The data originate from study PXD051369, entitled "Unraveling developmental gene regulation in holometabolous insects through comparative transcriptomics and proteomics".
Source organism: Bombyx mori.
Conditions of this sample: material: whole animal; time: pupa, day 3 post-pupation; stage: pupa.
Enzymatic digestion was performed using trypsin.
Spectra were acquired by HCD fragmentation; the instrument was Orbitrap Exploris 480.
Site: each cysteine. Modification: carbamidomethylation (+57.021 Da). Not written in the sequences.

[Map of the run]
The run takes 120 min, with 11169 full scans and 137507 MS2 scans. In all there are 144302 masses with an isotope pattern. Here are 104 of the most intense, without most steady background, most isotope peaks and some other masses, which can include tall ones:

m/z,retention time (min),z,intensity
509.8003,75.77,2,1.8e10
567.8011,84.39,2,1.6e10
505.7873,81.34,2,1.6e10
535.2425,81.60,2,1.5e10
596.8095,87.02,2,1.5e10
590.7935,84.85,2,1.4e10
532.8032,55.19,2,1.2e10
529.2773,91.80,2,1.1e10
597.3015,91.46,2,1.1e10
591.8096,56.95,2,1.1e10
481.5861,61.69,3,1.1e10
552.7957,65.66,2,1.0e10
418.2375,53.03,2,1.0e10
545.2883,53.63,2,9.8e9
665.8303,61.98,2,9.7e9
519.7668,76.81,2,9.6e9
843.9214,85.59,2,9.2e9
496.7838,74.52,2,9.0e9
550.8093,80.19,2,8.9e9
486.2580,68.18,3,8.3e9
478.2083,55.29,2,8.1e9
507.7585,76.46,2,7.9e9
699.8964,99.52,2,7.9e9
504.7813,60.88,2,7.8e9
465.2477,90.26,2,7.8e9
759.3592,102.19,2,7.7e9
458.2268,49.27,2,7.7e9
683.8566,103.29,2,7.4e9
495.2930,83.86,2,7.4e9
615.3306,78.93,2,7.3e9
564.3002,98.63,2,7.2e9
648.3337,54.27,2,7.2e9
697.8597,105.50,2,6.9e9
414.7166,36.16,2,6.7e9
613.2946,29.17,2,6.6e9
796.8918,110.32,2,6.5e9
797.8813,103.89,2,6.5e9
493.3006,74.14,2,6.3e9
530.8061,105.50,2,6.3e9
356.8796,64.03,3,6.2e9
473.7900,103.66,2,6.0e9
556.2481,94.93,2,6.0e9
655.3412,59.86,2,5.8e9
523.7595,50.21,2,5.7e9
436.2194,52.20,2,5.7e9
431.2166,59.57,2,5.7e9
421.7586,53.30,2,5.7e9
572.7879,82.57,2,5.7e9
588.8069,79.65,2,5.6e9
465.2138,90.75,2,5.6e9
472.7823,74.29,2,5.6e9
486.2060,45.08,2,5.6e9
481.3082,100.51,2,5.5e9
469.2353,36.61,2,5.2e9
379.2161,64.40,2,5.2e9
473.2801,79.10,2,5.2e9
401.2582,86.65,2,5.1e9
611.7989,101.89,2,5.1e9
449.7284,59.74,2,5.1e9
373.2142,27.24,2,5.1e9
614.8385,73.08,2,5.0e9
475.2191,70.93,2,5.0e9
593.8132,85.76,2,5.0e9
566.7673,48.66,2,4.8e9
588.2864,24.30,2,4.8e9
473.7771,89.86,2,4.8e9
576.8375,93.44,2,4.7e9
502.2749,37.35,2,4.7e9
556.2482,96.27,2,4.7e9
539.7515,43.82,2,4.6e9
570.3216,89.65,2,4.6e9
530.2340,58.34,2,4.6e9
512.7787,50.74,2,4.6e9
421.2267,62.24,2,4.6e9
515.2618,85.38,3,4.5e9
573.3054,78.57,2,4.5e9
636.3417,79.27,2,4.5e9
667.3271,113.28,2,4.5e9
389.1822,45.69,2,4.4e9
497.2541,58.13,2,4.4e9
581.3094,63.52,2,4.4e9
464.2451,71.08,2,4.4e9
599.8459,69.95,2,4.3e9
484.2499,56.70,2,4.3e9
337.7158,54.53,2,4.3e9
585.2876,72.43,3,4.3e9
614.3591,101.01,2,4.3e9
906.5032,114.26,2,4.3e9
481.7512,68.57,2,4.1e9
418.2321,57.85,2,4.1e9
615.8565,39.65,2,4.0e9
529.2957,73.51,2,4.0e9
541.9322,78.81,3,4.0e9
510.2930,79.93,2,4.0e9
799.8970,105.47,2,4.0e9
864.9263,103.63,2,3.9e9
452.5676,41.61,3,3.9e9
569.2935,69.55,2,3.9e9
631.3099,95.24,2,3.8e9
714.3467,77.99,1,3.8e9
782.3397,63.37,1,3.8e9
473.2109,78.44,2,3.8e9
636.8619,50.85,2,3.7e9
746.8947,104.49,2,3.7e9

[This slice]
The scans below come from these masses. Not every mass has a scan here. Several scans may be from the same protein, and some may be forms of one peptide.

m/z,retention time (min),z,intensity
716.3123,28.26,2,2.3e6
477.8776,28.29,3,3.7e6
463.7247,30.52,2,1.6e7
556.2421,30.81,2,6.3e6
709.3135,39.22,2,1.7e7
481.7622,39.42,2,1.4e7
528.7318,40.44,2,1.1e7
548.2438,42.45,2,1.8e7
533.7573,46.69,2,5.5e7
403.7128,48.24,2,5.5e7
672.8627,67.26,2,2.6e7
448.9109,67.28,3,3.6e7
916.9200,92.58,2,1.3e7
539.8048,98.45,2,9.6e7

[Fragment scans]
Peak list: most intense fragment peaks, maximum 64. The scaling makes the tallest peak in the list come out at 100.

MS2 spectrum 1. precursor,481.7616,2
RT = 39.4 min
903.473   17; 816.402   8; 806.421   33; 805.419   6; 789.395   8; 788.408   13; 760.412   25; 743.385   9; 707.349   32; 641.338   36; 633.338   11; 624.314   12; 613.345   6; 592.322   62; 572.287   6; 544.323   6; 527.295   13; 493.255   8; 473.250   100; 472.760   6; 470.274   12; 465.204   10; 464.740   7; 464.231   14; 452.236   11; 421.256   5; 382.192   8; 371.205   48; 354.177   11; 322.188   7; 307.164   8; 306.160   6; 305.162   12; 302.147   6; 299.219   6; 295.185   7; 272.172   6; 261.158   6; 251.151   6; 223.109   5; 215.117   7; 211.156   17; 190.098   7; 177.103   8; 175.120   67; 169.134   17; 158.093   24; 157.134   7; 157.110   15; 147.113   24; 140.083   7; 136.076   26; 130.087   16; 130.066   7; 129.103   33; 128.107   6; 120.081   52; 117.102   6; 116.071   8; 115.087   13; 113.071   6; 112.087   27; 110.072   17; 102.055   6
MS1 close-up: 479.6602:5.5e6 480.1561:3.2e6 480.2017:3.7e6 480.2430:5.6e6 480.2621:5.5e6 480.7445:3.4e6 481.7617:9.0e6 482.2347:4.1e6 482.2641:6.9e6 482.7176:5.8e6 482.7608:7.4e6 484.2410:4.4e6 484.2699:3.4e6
Ranking:
#1 RVDVGNFR [0.99]
Source protein: DUF3456 domain-containing protein (A0A8R2AGH3)
Marked peaks: p-NH3++ (473.250), y_1 (175.120), y_5 (592.322), immonium F (120.081), b_3 (371.205), b_6 (641.338), y_7 (806.421), y_6 (707.349), immonium R-NH3 (112.087), a_7 (760.412), y_1-NH3 (158.093), y_1-H2O (157.110), b_5 (527.295), b_7 (788.408), y_2-NH3 (305.162), b_6-NH3 (624.314), b_4 (470.274), y_6++ (354.177), y_4 (493.255), y_7-NH3 (789.395), y_2 (322.188), p-H2O++ (472.760), a_6 (613.345)

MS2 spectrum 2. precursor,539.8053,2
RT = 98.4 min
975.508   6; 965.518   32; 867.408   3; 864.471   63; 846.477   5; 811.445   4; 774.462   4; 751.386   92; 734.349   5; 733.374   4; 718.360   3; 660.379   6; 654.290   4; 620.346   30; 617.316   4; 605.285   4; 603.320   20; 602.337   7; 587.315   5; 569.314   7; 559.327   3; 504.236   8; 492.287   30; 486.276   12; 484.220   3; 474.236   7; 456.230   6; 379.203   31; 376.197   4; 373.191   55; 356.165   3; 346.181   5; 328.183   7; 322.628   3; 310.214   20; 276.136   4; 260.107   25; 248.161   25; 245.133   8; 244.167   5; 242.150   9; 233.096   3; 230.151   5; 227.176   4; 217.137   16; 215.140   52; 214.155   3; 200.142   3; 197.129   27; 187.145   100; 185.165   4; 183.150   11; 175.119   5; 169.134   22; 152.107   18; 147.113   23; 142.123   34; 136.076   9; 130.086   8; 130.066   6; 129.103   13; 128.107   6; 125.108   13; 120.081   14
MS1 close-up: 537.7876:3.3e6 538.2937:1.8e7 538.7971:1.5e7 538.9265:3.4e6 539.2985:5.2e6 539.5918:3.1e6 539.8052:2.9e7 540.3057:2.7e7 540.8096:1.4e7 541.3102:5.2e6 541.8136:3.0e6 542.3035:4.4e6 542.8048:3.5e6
Ranking:
#1 LTIMQLMTK [0.99]
Source protein: DUF3456 domain-containing protein (A0A8R2AGH3)
Marked peaks: a_2 (187.145), y_6 (751.386), y_7 (864.471), internal-IMQ (373.191), b_2 (215.140), y_8 (965.518), y_3 (379.203), y_4 (492.287), y_5 (620.346), b_2-H2O (197.129), y_2 (248.161), internal-MQ (260.107), y_1 (147.113), y_5-NH3 (603.320), b_3-H2O (310.214), internal-IM-CO (217.137), y_1-H2O (129.103), internal-IMQL (486.276), internal-QL (242.150), y_1-NH3 (130.086), internal-MQLM (504.236), internal-IM (245.133), b_5-H2O (569.314), y_5-H2O (602.337), y_2-H2O (230.151), internal-TIM (346.181), y_6++ (376.197), y_6-H2O (733.374), internal-MT (233.096), internal-QL-CO (214.155)

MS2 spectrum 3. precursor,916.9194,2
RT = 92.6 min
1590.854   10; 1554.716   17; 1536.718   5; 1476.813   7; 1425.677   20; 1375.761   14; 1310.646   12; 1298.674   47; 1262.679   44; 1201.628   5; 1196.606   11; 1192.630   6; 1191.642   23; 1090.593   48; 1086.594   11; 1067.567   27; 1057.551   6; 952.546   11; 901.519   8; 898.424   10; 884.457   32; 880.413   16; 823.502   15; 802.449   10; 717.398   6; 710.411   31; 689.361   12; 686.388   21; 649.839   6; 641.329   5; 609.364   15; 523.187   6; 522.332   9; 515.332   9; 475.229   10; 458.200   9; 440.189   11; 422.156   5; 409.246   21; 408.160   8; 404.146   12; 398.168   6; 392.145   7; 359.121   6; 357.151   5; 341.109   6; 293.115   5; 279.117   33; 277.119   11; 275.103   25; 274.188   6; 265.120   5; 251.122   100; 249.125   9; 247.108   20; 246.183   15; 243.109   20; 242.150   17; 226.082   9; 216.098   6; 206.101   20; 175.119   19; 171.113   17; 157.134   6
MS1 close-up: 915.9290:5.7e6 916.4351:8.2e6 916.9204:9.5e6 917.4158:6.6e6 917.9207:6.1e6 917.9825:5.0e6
Ranking:
#1 MFEDNEDEITSLYVK [0.99]
Source protein: DUF3456 domain-containing protein (A0A8R2AGH3)
Marked peaks: a_2 (251.122), b_2 (279.117), y_6 (710.411), y_9 (1067.567), y_3 (409.246), y_12 (1425.677), y_13 (1554.716), y_5 (609.364), y_7 (823.502), y_2 (246.183), y_11 (1310.646), y_8 (952.546), y_10 (1196.606), y_4 (522.332), b_3 (408.160), internal-FED (392.145), internal-EDN (359.121), internal-EDN-H2O (341.109), b_4 (523.187), y_13-H2O (1536.718)

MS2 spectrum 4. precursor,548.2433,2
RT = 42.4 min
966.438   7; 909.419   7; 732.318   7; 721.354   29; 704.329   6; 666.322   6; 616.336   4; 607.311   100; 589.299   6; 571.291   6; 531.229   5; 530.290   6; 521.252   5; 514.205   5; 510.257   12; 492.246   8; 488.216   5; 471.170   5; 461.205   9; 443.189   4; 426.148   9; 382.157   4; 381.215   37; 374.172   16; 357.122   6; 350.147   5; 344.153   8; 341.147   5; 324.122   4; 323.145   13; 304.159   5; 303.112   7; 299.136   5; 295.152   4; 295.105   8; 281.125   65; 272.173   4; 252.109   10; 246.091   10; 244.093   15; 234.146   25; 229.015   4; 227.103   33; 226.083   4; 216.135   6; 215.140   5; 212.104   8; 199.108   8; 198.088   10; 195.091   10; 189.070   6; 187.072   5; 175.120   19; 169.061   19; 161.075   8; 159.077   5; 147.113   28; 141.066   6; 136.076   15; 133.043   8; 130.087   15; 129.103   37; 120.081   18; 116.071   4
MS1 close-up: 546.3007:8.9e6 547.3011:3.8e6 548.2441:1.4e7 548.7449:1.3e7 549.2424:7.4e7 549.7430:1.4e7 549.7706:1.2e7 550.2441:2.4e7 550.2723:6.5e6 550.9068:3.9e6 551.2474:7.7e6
Ranking:
#1 EGGMNPEFSK [0.99]
Source protein: DUF3456 domain-containing protein (A0A8R2AGH3)
Marked peaks: y_5 (607.311), y_3 (381.215), y_1-H2O (129.103), internal-PE (227.103), y_6 (721.354), y_1 (147.113), y_2 (234.146), b_2-H2O (169.061), immonium F (120.081), internal-PEF (374.172), b_3 (244.093), y_1-NH3 (130.087), y_4 (510.257), internal-MN (246.091), internal-PEFS (461.205), internal-PE-CO (199.108), internal-GM-CO (161.075), y_4-H2O (492.246), internal-NP (212.104), y_8 (909.419), internal-GMN (303.112), y_9 (966.438), y_6-NH3 (704.329), internal-GM (189.070), y_2-H2O (216.135), b_4-H2O (357.122), y_5-H2O (589.299), internal-NPE (341.147), y_5++ (304.159), a_2 (159.077), b_5-H2O (471.170), b_2 (187.072), internal-NPEF (488.216), y_5-H2O++ (295.152), b_3-H2O (226.083)

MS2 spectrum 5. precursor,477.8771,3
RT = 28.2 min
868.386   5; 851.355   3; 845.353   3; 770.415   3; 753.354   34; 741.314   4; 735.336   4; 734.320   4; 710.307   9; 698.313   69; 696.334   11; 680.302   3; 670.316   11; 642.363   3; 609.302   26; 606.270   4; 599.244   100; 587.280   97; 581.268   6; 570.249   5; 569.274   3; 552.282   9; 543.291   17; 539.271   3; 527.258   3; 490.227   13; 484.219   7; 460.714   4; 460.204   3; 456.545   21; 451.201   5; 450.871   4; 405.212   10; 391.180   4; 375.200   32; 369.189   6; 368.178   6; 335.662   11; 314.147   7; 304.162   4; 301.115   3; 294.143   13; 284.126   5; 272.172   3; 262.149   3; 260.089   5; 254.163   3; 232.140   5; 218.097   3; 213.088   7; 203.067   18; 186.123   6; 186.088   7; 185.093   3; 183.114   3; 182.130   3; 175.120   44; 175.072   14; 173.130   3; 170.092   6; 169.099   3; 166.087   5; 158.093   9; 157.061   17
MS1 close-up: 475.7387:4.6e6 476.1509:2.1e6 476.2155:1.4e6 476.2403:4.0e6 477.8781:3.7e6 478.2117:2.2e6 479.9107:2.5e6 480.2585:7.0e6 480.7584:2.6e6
Ranking:
#1 RPDDDVM(+15.99)PDAER [0.99]
Source protein: DUF3456 domain-containing protein (A0A8R2AGH3)
Marked peaks: b_5 (599.244), y_5 (587.280), b_6 (698.313), y_1 (175.120), y_3 (375.200), p-CH4SO+++ (456.545), y_5++ (294.143), y_4 (490.227), a_6 (670.316), y_1-NH3 (158.093), b_4 (484.219), internal-PD (213.088), b_3 (369.189), y_5-NH3 (570.249), internal-PDA (284.126), y_2 (304.162), y_6 (734.320), b_6-H2O (680.302), b_2 (254.163), internal-PD-CO (185.093), y_5-H2O (569.274), b_7 (845.353)

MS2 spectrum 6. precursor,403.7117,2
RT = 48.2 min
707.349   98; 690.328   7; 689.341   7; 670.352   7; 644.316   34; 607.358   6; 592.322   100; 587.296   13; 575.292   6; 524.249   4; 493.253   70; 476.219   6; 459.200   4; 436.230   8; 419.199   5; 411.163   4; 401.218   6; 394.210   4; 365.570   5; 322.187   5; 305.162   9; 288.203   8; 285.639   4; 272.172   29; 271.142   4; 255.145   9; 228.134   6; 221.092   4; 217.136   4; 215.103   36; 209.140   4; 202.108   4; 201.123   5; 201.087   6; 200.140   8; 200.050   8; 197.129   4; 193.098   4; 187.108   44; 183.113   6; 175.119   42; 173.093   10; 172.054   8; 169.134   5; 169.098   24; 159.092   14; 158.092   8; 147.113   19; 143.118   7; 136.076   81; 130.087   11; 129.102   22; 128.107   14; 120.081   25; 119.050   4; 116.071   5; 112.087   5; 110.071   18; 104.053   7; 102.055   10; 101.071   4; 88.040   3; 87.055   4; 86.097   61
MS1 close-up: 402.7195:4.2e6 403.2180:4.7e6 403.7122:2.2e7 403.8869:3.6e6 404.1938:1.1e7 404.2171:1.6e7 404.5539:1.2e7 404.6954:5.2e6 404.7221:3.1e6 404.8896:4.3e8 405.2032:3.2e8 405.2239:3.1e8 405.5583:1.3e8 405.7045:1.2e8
Compared with scan 1, this peptide measures about 156.10 Da lighter. The peaks in common include scan 1's y_1, y_2, y_4, y_5 and y_6. Shifted by that mass: that scan's b_3 to 215.103 (b_2 here).
Ranking:
#1 VDVGNFR [0.99]
Source protein: DUF3456 domain-containing protein (A0A8R2AGH3)
Marked peaks: y_5 (592.322), y_6 (707.349), y_4 (493.253), a_2 (187.108), y_1 (175.119), b_2 (215.103), immonium F (120.081), y_2-NH3 (305.162), y_1-NH3 (158.092), y_3 (436.230), y_6-H2O (689.341), y_6-NH3 (690.328), y_5-NH3 (575.292), y_2 (322.187), immonium R-NH3 (112.087), immonium N (87.055), internal-VGN (271.142), immonium D (88.040)

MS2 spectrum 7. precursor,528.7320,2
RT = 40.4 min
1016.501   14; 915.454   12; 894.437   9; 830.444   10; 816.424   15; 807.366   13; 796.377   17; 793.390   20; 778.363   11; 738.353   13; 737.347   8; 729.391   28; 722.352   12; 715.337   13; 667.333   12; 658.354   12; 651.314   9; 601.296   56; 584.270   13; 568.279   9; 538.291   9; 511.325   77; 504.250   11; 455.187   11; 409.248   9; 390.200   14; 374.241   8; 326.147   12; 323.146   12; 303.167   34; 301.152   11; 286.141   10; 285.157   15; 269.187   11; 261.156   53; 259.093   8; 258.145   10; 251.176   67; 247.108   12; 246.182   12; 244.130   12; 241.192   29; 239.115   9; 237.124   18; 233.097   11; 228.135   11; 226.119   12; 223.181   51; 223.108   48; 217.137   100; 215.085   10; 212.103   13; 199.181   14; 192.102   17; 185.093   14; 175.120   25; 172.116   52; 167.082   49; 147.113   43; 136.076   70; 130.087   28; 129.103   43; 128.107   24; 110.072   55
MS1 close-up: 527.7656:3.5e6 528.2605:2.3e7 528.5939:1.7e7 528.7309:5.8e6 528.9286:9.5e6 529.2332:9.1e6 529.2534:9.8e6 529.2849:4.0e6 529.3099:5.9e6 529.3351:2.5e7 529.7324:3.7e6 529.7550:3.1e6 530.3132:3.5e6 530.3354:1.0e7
Ranking:
#1 EMEEEYVK [0.95]
Source protein: DUF3456 domain-containing protein (A0A8R2AGH3)
Marked peaks: immonium Y (136.076), y_1-H2O (129.103), y_1 (147.113), y_1-NH3 (130.087), y_6 (796.377), y_2 (246.182), y_5 (667.333), a_2 (233.097), y_6-H2O (778.363), y_3 (409.248), y_4 (538.291)
Probably mixed in: MINAHTSLNPNNEK [z=3] - y_3 (390.200), y_5 (601.296), y_6 (715.337), y_8 (915.454), y_9 (1016.501)

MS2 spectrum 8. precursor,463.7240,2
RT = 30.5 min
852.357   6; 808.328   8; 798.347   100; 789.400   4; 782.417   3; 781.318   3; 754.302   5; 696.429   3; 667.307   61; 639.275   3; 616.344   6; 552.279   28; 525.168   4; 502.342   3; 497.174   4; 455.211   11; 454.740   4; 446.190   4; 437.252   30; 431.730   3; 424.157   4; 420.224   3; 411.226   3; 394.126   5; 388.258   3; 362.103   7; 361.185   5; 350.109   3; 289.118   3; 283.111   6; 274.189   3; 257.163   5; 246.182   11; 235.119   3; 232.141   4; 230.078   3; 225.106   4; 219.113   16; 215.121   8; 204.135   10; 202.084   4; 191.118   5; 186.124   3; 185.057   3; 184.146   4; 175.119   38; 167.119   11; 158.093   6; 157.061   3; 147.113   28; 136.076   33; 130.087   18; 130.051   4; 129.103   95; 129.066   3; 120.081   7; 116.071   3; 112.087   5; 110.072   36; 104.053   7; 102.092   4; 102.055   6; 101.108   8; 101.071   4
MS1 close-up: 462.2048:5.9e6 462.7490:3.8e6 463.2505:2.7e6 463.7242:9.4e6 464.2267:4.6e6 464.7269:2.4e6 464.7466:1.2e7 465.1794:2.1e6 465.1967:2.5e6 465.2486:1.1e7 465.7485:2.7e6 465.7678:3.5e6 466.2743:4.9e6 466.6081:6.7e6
Ranking:
#1 KMDDYVR [0.99]
Source protein: DUF3456 domain-containing protein (A0A8R2AGH3)
Marked peaks: y_6 (798.347), y_5 (667.307), y_1 (175.119), immonium Y (136.076), y_3 (437.252), y_4 (552.279), p-NH3++ (455.211), a_1 (101.108), immonium M (104.053), internal-MDD (362.103), y_1-NH3 (158.093), y_2-NH3 (257.163), internal-DDY (394.126), immonium R-NH3 (112.087), internal-MDDY (525.168), y_3-NH3 (420.224), y_6-NH3 (781.318), y_2 (274.189)

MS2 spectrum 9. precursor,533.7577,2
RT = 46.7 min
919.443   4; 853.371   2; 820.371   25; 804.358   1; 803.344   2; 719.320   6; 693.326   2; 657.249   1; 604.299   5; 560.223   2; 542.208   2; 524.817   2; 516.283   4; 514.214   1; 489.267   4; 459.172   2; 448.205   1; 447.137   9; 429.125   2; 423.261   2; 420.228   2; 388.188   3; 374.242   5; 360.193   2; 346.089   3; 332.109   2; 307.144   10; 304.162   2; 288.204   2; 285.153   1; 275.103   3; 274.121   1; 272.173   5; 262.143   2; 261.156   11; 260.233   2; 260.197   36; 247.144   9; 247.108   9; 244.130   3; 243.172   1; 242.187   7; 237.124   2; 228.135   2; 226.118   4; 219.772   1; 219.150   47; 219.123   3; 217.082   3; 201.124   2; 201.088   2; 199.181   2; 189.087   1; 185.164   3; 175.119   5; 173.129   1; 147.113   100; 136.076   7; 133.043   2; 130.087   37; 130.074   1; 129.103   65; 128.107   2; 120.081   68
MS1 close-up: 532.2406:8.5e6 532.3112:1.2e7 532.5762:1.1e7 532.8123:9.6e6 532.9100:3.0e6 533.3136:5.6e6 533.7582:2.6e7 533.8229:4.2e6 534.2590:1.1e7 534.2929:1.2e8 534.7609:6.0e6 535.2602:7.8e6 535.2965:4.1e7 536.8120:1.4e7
Ranking:
#1 FVTDDDLNK [0.99]
Source protein: DUF3456 domain-containing protein (A0A8R2AGH3)
Marked peaks: y_1 (147.113), immonium F (120.081), y_1-H2O (129.103), a_2 (219.150), y_1-NH3 (130.087), y_7 (820.371), y_2 (261.156), internal-TDDD (447.137), b_2 (247.144), y_6 (719.320), y_3 (374.242), y_5 (604.299), y_8 (919.443), y_4 (489.267), internal-TD (217.082), y_2-NH3 (244.130), internal-DDD (346.089), internal-VT (201.124), internal-TDD (332.109), internal-LN (228.135), internal-DDDL (459.172), y_7-NH3 (803.344), internal-VT-CO (173.129), internal-TD-CO (189.087)

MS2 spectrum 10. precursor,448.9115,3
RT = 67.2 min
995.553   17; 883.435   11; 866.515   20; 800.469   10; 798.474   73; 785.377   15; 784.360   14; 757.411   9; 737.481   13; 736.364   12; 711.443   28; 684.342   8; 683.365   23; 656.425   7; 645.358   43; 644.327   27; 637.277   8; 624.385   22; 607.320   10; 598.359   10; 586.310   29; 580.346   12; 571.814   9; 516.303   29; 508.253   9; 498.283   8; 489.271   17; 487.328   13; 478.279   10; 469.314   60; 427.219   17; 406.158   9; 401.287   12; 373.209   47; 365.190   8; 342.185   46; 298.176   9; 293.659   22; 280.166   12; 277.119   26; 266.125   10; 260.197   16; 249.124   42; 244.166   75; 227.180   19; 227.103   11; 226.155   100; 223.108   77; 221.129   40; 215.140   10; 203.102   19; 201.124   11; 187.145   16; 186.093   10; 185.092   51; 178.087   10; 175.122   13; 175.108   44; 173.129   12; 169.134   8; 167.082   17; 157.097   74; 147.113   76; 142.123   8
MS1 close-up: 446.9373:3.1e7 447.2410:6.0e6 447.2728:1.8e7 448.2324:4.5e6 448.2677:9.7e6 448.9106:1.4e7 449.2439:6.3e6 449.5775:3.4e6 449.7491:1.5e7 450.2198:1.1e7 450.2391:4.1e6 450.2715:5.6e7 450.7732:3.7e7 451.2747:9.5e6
Ranking:
#1 TTFEELHQVIK [0.99]
Source protein: DUF3456 domain-containing protein (A0A8R2AGH3)
Marked peaks: y_1 (147.113), y_4++ (244.166), y_4-H2O (469.314), b_2-H2O (185.092), a_2 (175.108), y_5 (624.385), y_7 (866.515), b_2 (203.102), y_8 (995.553), y_8-H2O++ (489.271), y_2 (260.197), y_4 (487.328), internal-LHQV (478.279), b_2-H2O iso1 (186.093), internal-FEE (406.158), y_9++ (571.814), internal-ELHQ (508.253), y_8++ (498.283)

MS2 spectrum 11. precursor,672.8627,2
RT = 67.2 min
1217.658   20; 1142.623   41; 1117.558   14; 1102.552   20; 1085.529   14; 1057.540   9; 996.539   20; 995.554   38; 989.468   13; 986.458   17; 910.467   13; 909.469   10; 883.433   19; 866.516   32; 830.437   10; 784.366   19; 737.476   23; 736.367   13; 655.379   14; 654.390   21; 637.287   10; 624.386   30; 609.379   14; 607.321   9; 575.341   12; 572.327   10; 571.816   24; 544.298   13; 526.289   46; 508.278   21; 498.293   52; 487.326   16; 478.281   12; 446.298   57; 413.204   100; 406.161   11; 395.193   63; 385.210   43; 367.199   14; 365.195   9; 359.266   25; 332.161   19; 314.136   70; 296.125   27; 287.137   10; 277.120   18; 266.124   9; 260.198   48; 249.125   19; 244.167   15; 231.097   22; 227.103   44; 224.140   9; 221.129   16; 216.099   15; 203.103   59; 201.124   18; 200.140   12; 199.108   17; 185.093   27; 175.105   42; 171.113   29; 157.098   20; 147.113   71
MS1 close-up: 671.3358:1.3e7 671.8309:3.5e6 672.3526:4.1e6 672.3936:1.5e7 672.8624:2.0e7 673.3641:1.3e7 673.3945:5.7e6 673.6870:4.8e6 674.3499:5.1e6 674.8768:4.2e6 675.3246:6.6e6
Same neutral mass as scan 10, in a different charge state and at about the same time. The peaks in common include scan 10's b_2, y_1, y_2, y_4, y_5, y_7, y_8 and y_9++.
Ranking:
#1 TTFEELHQVIK [0.99]
Source protein: DUF3456 domain-containing protein (A0A8R2AGH3)
Marked peaks: y_1 (147.113), b_2 (203.103), y_2 (260.198), y_9 (1142.623), y_8 (995.554), y_7 (866.516), y_5 (624.386), b_2-H2O (185.093), y_3 (359.266), y_9++ (571.816), y_6 (737.476), b_3-H2O (332.161), b_8 (986.458), y_4 (487.326), b_9 (1085.529), internal-LHQV (478.281), internal-FEE (406.161), a_9 (1057.540), internal-HQV (365.195)

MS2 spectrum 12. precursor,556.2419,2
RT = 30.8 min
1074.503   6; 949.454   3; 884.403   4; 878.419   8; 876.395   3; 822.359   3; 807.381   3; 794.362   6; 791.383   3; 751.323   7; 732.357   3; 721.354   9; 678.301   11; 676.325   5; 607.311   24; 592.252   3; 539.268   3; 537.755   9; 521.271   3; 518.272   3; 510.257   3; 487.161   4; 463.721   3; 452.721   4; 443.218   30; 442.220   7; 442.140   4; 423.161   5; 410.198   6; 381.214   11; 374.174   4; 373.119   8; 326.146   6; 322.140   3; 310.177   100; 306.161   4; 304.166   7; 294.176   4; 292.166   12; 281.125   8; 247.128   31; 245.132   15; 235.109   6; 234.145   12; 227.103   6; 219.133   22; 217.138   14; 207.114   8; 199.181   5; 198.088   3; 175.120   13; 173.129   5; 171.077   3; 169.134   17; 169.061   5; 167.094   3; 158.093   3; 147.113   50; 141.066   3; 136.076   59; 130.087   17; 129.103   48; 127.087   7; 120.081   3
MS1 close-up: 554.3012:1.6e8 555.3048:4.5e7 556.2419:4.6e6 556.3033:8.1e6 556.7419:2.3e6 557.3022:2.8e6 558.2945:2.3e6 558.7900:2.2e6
Relative to scan 4, the neutral mass is about 16.00 Da heavier. Shared peaks include scan 4's y_1, y_2, y_3, y_4, y_5 and y_6.
Ranking:
#1 EGGM(+15.99)NPEFSK [0.99]
Source protein: DUF3456 domain-containing protein (A0A8R2AGH3)
Marked peaks: y_1 (147.113), y_1-H2O (129.103), y_5 (607.311), y_1-NH3 (130.087), y_2 (234.145), y_3 (381.214), y_6 (721.354), b_4-H2O (373.119), b_2-H2O (169.061), b_5-H2O (487.161), internal-PEF (374.174), y_4 (510.257), immonium F (120.081)

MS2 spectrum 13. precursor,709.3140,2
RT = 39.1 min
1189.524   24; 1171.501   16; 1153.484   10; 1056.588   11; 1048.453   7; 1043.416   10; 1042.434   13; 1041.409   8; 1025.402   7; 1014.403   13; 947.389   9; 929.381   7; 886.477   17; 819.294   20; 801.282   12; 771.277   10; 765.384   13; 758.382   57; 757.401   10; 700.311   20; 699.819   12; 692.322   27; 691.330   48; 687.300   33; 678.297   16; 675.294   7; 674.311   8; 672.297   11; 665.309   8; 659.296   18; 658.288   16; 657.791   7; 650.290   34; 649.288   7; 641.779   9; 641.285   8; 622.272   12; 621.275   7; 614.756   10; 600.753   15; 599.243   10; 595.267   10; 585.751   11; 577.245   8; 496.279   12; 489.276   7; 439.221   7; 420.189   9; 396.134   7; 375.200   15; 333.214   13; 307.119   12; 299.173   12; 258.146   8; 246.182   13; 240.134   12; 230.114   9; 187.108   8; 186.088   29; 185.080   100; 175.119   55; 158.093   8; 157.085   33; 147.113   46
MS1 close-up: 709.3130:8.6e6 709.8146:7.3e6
Ranking: no reliable match

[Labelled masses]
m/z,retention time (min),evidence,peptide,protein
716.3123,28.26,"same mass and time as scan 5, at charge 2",RPDDDVM(+15.99)PDAER,DUF3456 domain-containing protein (A0A8R2AGH3)
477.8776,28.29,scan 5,RPDDDVM(+15.99)PDAER,DUF3456 domain-containing protein (A0A8R2AGH3)
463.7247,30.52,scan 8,KMDDYVR,DUF3456 domain-containing protein (A0A8R2AGH3)
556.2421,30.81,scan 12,EGGM(+15.99)NPEFSK,DUF3456 domain-containing protein (A0A8R2AGH3)
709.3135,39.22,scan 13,unassigned,-
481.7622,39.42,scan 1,RVDVGNFR,DUF3456 domain-containing protein (A0A8R2AGH3)
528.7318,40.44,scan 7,EMEEEYVK,DUF3456 domain-containing protein (A0A8R2AGH3)
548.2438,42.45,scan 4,EGGMNPEFSK,DUF3456 domain-containing protein (A0A8R2AGH3)
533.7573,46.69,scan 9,FVTDDDLNK,DUF3456 domain-containing protein (A0A8R2AGH3)
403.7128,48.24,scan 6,VDVGNFR,DUF3456 domain-containing protein (A0A8R2AGH3)
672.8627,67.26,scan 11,TTFEELHQVIK,DUF3456 domain-containing protein (A0A8R2AGH3)
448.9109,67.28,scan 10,TTFEELHQVIK,DUF3456 domain-containing protein (A0A8R2AGH3)
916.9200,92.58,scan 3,MFEDNEDEITSLYVK,DUF3456 domain-containing protein (A0A8R2AGH3)
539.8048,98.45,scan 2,LTIMQLMTK,DUF3456 domain-containing protein (A0A8R2AGH3)

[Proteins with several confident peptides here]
- Scans 1, 2, 3, 4, 5, 6, 7, 8, 9, 10, 11 and 12: 10 peptides of DUF3456 domain-containing protein (A0A8R2AGH3). These scans cover residues 33-43, 50-57, 88-94, 103-121, 124-132, 141-167 and 193-200 of its 242 residues.